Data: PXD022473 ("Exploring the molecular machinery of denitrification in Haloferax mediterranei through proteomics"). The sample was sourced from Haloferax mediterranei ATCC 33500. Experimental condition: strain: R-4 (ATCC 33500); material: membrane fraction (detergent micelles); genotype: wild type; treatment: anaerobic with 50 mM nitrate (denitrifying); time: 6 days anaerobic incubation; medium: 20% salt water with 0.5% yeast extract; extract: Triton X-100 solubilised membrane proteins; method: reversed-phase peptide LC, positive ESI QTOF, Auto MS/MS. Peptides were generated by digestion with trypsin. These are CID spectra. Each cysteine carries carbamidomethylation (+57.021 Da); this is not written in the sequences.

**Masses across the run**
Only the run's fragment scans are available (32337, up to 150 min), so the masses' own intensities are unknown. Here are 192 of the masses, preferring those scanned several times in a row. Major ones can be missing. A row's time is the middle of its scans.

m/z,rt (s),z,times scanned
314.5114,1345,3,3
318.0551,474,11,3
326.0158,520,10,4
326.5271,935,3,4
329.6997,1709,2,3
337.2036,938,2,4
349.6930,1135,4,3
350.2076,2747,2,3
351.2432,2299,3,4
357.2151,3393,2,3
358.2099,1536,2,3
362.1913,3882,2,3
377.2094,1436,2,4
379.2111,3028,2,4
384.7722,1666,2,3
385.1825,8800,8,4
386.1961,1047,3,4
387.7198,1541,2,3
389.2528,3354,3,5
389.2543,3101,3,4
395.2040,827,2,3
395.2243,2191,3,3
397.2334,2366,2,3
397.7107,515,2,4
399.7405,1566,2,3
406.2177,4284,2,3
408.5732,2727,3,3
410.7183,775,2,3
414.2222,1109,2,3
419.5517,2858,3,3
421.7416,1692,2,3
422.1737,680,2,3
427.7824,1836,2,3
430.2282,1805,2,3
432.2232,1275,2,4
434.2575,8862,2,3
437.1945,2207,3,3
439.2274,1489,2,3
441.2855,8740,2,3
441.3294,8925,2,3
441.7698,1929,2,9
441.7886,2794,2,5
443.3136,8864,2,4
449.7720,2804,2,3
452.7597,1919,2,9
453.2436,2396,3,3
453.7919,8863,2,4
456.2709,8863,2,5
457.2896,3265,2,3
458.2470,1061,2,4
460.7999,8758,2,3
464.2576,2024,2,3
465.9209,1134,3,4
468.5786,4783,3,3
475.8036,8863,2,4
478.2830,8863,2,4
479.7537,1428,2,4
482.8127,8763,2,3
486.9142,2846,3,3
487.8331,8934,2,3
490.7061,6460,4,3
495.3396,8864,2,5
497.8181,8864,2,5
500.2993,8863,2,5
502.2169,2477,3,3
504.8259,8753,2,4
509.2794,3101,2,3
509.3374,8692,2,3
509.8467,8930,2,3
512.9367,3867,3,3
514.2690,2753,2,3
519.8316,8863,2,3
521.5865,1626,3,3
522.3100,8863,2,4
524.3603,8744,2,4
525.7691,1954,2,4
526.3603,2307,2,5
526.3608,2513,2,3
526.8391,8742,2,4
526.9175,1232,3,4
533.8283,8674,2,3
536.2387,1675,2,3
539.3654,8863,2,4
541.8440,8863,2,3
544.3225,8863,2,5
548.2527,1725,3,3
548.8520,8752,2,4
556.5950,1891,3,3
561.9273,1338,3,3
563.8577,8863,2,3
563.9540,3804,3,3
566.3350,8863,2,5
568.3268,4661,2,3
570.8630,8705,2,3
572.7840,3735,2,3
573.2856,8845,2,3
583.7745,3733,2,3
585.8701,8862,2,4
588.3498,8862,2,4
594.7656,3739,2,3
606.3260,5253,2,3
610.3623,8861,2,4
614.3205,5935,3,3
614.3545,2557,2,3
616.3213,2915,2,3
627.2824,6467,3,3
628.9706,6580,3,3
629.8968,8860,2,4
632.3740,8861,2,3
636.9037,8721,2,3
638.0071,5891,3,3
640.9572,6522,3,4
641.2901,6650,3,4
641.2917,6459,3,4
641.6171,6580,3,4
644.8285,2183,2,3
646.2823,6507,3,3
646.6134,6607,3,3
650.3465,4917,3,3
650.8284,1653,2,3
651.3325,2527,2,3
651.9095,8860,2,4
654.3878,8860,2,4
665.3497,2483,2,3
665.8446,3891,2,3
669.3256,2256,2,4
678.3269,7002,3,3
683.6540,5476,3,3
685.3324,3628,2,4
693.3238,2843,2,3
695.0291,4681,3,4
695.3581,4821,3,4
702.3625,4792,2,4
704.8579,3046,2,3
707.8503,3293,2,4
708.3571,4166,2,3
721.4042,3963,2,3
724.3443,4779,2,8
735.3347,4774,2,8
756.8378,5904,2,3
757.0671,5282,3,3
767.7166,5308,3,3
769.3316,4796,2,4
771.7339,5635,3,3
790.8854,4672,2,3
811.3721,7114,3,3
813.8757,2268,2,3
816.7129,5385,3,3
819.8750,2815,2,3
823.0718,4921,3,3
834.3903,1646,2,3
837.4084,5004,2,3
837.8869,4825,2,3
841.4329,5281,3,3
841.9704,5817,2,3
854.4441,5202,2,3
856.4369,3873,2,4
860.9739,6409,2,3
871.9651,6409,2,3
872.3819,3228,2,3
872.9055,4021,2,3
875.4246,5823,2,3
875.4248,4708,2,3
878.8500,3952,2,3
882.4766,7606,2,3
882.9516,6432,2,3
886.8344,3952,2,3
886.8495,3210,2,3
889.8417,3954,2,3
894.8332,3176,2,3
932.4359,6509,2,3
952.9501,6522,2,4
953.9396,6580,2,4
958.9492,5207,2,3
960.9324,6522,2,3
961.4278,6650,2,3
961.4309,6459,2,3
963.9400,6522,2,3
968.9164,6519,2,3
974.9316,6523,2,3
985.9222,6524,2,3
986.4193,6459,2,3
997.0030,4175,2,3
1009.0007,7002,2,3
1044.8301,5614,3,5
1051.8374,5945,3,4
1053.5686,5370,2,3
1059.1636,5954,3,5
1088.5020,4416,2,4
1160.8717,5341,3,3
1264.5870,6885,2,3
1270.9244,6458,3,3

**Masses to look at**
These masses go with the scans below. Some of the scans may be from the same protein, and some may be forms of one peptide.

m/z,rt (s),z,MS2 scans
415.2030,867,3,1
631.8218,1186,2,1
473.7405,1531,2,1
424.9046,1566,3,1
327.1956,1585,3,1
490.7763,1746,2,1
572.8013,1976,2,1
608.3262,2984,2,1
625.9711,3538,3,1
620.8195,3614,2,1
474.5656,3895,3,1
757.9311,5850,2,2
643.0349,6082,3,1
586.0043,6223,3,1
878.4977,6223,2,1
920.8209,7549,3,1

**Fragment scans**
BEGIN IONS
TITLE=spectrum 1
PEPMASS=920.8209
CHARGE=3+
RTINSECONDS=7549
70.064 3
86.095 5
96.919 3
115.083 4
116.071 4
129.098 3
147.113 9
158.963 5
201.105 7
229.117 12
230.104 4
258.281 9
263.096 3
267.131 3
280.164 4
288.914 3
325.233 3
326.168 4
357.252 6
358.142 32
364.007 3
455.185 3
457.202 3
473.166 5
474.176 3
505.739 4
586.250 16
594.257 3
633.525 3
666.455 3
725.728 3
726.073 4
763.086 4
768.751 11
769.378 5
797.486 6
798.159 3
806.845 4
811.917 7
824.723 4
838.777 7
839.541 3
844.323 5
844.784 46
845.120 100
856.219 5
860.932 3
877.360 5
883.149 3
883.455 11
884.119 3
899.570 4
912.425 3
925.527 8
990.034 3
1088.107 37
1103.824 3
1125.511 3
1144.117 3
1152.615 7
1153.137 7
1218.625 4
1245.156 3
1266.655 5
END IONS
Possible identities:
  IDPMEPVESQVDDALDALRPVLPIK (90%)
Fragment matches:
imm P 70.06
imm L/I 86.10
y1 147.11
b2 229.12
b3 326.17
y3 357.25
internal PME 358.14
b4 457.20
internal DPME 473.17
b5 586.25
y6 666.46
y23+++ 844.78
y23+++ M+1 845.12
y17++ 925.53
y18++ 990.03
y20++ 1088.11
y21-NH3++ 1144.12
y21++ 1152.62
y23++ 1266.66

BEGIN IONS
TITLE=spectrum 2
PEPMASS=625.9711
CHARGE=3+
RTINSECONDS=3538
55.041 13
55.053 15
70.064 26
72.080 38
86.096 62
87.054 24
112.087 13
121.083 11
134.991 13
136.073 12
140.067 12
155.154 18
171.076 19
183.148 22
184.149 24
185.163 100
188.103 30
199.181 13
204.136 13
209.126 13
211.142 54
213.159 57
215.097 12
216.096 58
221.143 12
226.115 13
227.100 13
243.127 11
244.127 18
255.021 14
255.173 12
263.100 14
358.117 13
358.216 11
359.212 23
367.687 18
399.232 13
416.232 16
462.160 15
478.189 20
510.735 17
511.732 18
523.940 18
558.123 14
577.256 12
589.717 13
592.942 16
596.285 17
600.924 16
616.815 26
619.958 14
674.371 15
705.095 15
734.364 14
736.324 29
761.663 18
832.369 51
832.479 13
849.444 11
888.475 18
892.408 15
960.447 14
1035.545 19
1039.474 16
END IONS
Possible identities:
  VISEDKDEPEWMLER (60%)
Fragment matches:
imm P 70.06
imm V 72.08
imm L/I 86.10
imm R-NH3 112.09
a2 185.16
y3++ 209.13
b2 213.16
y5++ 367.69
y3-H2O 399.23
y14+++ 592.94
precursor-H2O+++ 619.96
y5 734.36
y13++ 832.37
y7 960.45

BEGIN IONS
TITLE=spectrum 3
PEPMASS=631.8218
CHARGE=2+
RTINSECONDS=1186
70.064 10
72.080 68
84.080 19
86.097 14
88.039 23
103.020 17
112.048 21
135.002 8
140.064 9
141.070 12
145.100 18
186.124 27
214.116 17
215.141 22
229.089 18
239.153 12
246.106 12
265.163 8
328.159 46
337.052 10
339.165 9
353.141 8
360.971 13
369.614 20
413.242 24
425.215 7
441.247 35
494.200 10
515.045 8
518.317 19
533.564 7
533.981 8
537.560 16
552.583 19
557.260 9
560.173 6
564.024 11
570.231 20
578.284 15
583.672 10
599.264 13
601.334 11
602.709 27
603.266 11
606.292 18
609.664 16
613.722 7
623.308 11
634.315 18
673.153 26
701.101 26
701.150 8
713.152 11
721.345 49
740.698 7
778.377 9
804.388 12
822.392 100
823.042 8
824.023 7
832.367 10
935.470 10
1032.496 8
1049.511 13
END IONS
Possible identities:
  VNNITSGTAETR (90%)
Fragment matches:
imm V 72.08
imm L/I 86.10
a2 186.12
b2 214.12
internal TSG 246.11
b3 328.16
b4 441.25
precursor-NH3++ 623.31
y6 634.32
y7 721.35
y8-H2O 804.39
y8 822.39
y9 935.47
y10-NH3 1032.50
y10 1049.51

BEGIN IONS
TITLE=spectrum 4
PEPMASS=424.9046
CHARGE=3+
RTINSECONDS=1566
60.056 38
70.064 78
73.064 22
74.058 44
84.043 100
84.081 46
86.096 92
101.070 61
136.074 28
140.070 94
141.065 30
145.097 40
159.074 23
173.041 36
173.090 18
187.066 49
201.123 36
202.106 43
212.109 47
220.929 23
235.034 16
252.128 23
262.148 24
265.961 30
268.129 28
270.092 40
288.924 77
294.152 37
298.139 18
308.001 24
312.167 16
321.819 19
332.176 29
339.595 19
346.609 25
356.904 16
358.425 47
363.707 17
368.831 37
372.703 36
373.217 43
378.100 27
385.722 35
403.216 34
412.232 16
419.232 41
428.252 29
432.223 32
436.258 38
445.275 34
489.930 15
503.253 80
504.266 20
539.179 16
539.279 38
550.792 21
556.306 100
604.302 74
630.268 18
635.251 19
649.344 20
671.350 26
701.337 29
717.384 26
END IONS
Possible identities:
  KGEIQITAEQR (90%)
Fragment matches:
imm E-H2O 84.04
imm K-NH3 84.08
imm L/I 86.10
imm Q 101.07
y4++ 252.13
b3-NH3 298.14
b7++ 385.72
b8-H2O++ 412.23
precursor-NH3+++ 419.23
b4 428.25
y3 432.22
y4 503.25
b5-NH3 539.28
b5 556.31
y5 604.30
y6 717.38

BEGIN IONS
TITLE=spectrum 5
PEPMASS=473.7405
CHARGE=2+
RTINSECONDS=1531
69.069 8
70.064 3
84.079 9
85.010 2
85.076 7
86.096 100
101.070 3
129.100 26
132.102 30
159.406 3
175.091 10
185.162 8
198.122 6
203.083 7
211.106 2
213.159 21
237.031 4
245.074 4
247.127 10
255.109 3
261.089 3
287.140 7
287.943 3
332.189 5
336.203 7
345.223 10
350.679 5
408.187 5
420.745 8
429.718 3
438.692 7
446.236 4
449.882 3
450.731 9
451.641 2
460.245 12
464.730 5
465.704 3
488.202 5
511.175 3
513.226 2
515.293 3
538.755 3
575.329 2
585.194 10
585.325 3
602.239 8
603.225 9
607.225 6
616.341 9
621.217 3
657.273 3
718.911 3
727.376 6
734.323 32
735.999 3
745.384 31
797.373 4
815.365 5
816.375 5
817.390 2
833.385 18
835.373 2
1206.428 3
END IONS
Possible identities:
  IVKDEDDL (98%)
Fragment matches:
imm L/I 86.10
y1 132.10
a2 185.16
b2 213.16
internal DE 245.07
y2 247.13
b6++ 350.68
b7++ 408.19
precursor-H2O++ 464.73
b5 585.33
y6 734.32
b7-H2O 797.37
b7 815.37
y7-NH3 816.38
y7 833.39

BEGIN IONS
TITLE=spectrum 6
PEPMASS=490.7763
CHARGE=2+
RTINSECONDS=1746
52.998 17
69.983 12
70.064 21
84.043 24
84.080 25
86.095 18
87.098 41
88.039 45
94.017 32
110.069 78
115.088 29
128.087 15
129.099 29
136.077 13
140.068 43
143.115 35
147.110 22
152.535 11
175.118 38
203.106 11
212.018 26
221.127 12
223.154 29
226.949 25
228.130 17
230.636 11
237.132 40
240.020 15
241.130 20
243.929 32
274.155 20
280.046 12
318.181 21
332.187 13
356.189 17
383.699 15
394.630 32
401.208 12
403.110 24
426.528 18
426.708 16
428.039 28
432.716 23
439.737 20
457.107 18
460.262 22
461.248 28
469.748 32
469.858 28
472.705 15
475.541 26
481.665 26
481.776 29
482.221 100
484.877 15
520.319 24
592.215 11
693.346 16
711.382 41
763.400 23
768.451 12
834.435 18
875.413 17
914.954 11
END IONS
Possible identities: unknown

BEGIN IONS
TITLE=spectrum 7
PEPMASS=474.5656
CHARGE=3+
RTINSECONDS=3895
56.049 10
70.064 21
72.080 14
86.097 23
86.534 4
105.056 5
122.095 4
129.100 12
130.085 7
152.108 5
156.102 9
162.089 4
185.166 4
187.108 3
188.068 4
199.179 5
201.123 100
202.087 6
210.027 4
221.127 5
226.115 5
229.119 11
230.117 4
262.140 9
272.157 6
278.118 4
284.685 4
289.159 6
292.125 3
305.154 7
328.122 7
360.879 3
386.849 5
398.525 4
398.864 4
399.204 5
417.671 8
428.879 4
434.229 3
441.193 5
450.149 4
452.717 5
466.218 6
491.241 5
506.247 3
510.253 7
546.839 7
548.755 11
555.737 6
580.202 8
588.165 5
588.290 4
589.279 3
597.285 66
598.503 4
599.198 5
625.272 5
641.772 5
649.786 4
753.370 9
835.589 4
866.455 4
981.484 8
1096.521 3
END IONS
Possible identities:
  DLPDDIKDTFDK (99%)
Fragment matches:
imm P 70.06
imm L/I 86.10
y1-H2O 129.10
y1-NH3 130.09
a2 201.12
b2 229.12
y2 262.14
y10+++ 398.53
y10+++ M+1 398.86
b7++ 399.20
b4 441.19
y8++ 491.24
y4 510.25
y9++ 548.76
y10-H2O++ 588.29
y10++ 597.29
y5 625.27
y6 753.37
y7 866.46
y8 981.48
y9 1096.52

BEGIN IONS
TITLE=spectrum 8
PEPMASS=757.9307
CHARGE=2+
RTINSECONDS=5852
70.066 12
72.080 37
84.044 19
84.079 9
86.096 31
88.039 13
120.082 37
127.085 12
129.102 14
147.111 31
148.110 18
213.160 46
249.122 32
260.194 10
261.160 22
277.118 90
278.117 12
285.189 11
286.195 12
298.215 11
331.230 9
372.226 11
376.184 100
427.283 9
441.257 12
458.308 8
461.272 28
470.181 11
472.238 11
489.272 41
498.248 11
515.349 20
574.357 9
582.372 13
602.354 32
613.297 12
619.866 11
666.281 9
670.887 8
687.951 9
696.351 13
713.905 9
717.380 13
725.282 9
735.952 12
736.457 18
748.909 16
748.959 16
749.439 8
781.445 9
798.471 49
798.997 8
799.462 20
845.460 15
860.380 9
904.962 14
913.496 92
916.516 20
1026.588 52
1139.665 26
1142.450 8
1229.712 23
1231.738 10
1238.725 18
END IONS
Possible identities:
  FEVLIDPDAALALK (99%)
Fragment matches:
imm P 70.07
imm V 72.08
imm E-H2O 84.04
imm K-NH3 84.08
imm L/I 86.10
imm D 88.04
imm F 120.08
y1-H2O 129.10
y1 147.11
internal VL 213.16
a2 249.12
y2 260.19
b2 277.12
y3 331.23
b3 376.18
y4-NH3 427.28
a4 461.27
b4 489.27
y5 515.35
a5 574.36
b5 602.35
y12++ 619.87
b6 717.38
precursor-H2O++ 748.91
y8-NH3 781.45
y8 798.47
y9 913.50
y10 1026.59
y11 1139.67
y12 1238.73

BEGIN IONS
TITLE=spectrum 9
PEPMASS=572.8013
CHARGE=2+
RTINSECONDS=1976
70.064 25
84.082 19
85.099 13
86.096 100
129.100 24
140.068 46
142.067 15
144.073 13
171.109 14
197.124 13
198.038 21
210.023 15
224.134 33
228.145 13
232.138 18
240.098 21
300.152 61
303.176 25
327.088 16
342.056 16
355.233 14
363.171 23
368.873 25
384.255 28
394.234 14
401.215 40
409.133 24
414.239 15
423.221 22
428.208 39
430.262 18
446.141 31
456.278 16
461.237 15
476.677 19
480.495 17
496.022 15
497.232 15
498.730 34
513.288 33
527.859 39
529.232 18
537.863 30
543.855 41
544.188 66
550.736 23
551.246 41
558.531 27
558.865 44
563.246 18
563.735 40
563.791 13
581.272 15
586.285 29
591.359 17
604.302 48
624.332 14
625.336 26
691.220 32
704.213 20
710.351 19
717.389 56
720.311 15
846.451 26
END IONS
Compared with scan 4, this peptide measures about 128.10 Da lighter. Recurring here: that scan's y5 and y6. Shifted by that mass: scan 4's b4 to 300.15 (b3 here), b5 to 428.21 (b4 here).
Possible identities:
  GEIQITAEQR (90%)
Fragment matches:
imm L/I 86.10
b3 300.15
y2 303.18
internal IQI 355.23
y7++ 423.22
b4 428.21
internal IQIT 456.28
precursor-H2O++ 563.79
y5-H2O 586.29
y5 604.30
b6-H2O 624.33
y6 717.39

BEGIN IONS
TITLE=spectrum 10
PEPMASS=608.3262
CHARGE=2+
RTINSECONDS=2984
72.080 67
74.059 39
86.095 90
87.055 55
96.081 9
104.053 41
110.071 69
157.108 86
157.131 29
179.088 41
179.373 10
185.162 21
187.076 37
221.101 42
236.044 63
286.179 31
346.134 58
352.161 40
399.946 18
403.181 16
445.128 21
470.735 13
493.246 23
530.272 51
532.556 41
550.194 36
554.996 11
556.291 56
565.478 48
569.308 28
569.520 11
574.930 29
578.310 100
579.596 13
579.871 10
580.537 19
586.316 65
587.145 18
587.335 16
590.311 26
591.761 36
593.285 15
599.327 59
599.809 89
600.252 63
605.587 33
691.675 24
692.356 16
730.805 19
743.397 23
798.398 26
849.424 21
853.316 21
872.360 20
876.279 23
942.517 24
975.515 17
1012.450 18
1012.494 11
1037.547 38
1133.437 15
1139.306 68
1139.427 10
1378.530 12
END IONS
Possible identities: not identified

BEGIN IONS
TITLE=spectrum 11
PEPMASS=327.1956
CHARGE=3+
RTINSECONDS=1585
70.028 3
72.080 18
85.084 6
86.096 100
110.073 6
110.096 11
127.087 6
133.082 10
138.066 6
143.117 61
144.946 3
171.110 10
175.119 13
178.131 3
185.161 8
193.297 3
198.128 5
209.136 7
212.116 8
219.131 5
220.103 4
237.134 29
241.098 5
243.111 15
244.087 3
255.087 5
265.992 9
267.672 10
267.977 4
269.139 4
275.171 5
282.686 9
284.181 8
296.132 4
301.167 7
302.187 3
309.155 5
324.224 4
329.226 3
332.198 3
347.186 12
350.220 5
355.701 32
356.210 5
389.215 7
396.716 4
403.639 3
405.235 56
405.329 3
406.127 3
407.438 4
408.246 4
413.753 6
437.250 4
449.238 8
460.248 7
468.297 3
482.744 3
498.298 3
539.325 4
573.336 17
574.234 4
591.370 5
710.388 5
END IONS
Possible identities:
  GLVHIANGAK (99%)
Fragment matches:
imm V 72.08
imm L/I 86.10
imm H 110.07
a2 143.12
b2 171.11
internal VH 237.13
y3 275.17
y7-NH3++ 347.19
internal LVH 350.22
y7++ 355.70
y4 389.22
y8-NH3++ 396.72
y8++ 405.24
y5 460.25
y6 573.34
b6 591.37
y7 710.39

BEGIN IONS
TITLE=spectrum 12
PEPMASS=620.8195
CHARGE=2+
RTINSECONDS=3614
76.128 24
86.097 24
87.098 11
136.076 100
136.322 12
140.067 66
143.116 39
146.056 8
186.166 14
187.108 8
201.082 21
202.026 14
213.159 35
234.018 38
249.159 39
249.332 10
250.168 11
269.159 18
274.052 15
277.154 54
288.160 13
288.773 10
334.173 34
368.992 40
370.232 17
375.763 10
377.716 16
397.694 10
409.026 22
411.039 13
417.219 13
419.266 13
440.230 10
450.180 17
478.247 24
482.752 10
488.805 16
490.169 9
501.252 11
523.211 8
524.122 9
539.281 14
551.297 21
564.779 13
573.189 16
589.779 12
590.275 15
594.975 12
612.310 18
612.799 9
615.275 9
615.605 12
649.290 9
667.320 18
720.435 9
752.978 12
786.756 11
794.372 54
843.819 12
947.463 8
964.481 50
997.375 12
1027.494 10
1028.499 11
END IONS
Possible identities:
  YLGLQDYVNR (95%)
Fragment matches:
imm L/I 86.10
imm Y 136.08
a2 249.16
b2 277.15
b3 334.17
y6++ 397.69
y8++ 482.75
y9++ 539.28
y4 551.30
precursor-NH3++ 612.31
y5-NH3 649.29
y6 794.37
y8-NH3 947.46
y8 964.48

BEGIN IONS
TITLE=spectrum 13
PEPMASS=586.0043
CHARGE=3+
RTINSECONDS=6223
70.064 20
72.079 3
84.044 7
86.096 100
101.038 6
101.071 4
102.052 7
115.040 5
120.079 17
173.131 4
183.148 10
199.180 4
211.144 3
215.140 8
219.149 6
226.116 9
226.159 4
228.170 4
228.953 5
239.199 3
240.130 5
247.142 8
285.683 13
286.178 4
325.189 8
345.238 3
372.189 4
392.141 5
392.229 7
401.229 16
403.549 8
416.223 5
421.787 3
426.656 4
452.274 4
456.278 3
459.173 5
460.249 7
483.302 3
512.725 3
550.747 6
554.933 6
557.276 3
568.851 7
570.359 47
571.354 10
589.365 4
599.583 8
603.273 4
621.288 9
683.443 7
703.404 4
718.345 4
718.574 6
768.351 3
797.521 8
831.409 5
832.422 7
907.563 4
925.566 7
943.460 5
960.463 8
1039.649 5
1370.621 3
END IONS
Possible identities:
  VFGTTDPLEIIPQVVK (99%)
Fragment matches:
imm P 70.06
imm V 72.08
imm E-H2O 84.04
imm L/I 86.10
imm Q 101.07
imm F 120.08
y3++ 173.13
internal PL-CO 183.15
internal PL 211.14
a2 219.15
internal PQ 226.12
y2-H2O 228.17
b2 247.14
y5++ 285.68
y4-NH3 456.28
y5 570.36
b6-H2O 603.27
b6 621.29
y6 683.44
b7 718.35
b8 831.41
y8-H2O 907.56
y8 925.57
b9 960.46

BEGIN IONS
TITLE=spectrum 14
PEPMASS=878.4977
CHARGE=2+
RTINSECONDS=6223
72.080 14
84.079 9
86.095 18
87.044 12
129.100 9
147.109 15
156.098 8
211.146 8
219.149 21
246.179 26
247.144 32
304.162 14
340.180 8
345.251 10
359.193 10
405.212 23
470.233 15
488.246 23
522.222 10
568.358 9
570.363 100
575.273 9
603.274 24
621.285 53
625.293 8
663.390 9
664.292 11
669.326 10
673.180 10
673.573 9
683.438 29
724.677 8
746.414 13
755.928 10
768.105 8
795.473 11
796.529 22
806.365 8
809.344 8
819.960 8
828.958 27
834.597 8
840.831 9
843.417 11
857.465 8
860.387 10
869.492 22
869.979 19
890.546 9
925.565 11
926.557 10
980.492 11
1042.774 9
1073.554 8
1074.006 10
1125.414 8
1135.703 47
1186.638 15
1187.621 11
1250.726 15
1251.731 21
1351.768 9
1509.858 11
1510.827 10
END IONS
The same neutral mass as scan 13, at another charge and at about the same time. Recurring here: that scan's b2, b6, y5, y6 and y8.
Possible identities:
  VFGTTDPLEIIPQVVK (99%)
Fragment matches:
imm V 72.08
imm L/I 86.10
a2 219.15
y2 246.18
b2 247.14
b3 304.16
y3 345.25
b4 405.21
b5-H2O 488.25
y10++ 568.36
y5 570.36
b6-H2O 603.27
b6 621.29
y6 683.44
y14-H2O++ 746.41
y7 796.53
y15-H2O++ 819.96
y15++ 828.96
precursor-H2O++ 869.49
precursor-NH3++ 869.98
y8 925.57
b10 1073.55
y10 1135.70
b11 1186.64
y11 1250.73
y11 M+1 1251.73
y12 1351.77
y14 1509.86
b14 1510.83

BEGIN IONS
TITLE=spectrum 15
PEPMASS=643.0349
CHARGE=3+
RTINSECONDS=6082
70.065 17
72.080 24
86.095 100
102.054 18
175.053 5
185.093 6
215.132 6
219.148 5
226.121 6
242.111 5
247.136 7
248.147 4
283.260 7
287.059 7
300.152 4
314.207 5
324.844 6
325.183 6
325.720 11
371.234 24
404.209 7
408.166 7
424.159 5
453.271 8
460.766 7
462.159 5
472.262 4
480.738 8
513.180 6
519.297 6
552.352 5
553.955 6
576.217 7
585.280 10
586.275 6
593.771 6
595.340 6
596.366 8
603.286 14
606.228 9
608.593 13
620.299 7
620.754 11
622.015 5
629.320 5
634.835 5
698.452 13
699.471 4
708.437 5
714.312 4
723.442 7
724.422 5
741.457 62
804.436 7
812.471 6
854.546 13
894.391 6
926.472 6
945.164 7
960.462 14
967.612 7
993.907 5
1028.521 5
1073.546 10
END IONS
Possible identities:
  VFGTTDPLEIIPQVVKK(+43.01) (20%)
  VFGTTDPLEIIPQVVK(+43.01)K (15%)
The fragments leave the site open.
Fragment matches (best match):
imm P 70.07
imm V 72.08
imm L/I 86.10
imm E 102.05
a2 219.15
internal PQV 325.18
y6++ 371.23
internal PLEI 453.27
internal PQVVK 552.35
y10-H2O++ 596.37
b6-H2O 603.29
y6-NH3 724.42
y6 741.46
y14++ 812.47
y7 854.55
b9 960.46
y8 967.61
b10 1073.55

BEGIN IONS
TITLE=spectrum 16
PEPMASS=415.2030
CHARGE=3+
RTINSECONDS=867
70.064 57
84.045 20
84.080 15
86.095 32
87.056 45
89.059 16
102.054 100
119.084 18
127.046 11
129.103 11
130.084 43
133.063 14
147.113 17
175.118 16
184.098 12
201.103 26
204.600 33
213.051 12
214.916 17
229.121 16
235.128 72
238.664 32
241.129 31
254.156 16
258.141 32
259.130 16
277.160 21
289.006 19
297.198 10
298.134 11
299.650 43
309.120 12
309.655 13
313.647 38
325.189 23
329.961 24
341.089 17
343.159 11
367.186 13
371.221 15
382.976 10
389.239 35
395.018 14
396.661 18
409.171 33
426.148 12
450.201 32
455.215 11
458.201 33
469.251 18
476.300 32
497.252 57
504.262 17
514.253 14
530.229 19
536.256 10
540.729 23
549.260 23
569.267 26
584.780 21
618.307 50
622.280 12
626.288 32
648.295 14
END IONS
Possible identities:
  GDRPAENDLEK (99%)
Fragment matches:
imm P 70.06
imm E-H2O 84.05
imm K-NH3 84.08
imm L/I 86.10
imm N 87.06
imm E 102.05
y1-H2O 129.10
y1-NH3 130.08
y1 147.11
b4-H2O++ 204.60
y2-H2O 258.14
y2-NH3 259.13
y5++ 309.66
b6++ 313.65
internal NDL 343.16
y3 389.24
a5 469.25
b5 497.25
y4 504.26
b10-NH3++ 540.73
y10-H2O++ 584.78
y5 618.31
b6 626.29

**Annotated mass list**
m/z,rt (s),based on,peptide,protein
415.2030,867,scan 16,GDRPAENDLEK,RNA-associated protein (I3R4H2)
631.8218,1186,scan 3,VNNITSGTAETR,RNA-associated protein (I3R4H2)
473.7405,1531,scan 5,IVKDEDDL,RNA-associated protein (I3R4H2)
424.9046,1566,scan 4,KGEIQITAEQR,RNA-associated protein (I3R4H2)
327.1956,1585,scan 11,GLVHIANGAK,sufB
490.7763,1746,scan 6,no label,-
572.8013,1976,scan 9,GEIQITAEQR,RNA-associated protein (I3R4H2)
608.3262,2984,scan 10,no label,-
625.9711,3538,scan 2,VISEDKDEPEWMLER (uncertain),"sufB, if the peptide is right"
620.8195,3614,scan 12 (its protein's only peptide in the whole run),YLGLQDYVNR,phaC3 (rests on one peptide)
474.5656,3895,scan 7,DLPDDIKDTFDK,sufB
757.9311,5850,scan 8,FEVLIDPDAALALK,RNA-associated protein (I3R4H2)
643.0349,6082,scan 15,VFGTTDPLEIIPQVVKK(+43.01) (only a guess),"RNA-associated protein (I3R4H2), if the peptide is right"
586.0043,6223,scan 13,VFGTTDPLEIIPQVVK,RNA-associated protein (I3R4H2)
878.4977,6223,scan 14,VFGTTDPLEIIPQVVK,RNA-associated protein (I3R4H2)
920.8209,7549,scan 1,IDPMEPVESQVDDALDALRPVLPIK,RNA-associated protein (I3R4H2)

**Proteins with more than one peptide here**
- Scans 1, 3, 4, 5, 8, 9, 13, 14 and 16: 8 peptides of RNA-associated protein (HFX_1422, I3R4H2). These scans cover residues 19-32, 56-93, 138-162 and 219-238 of its 238 residues. Scan 15 may belong here too.
- Scans 7 and 11: 2 peptides of ABC-type transport system involved in Fe-S cluster assembly, permease protein I (sufB, I3R2U0). These scans cover residues 104-115 and 369-378 of its 476 residues. Scan 2 may belong here too.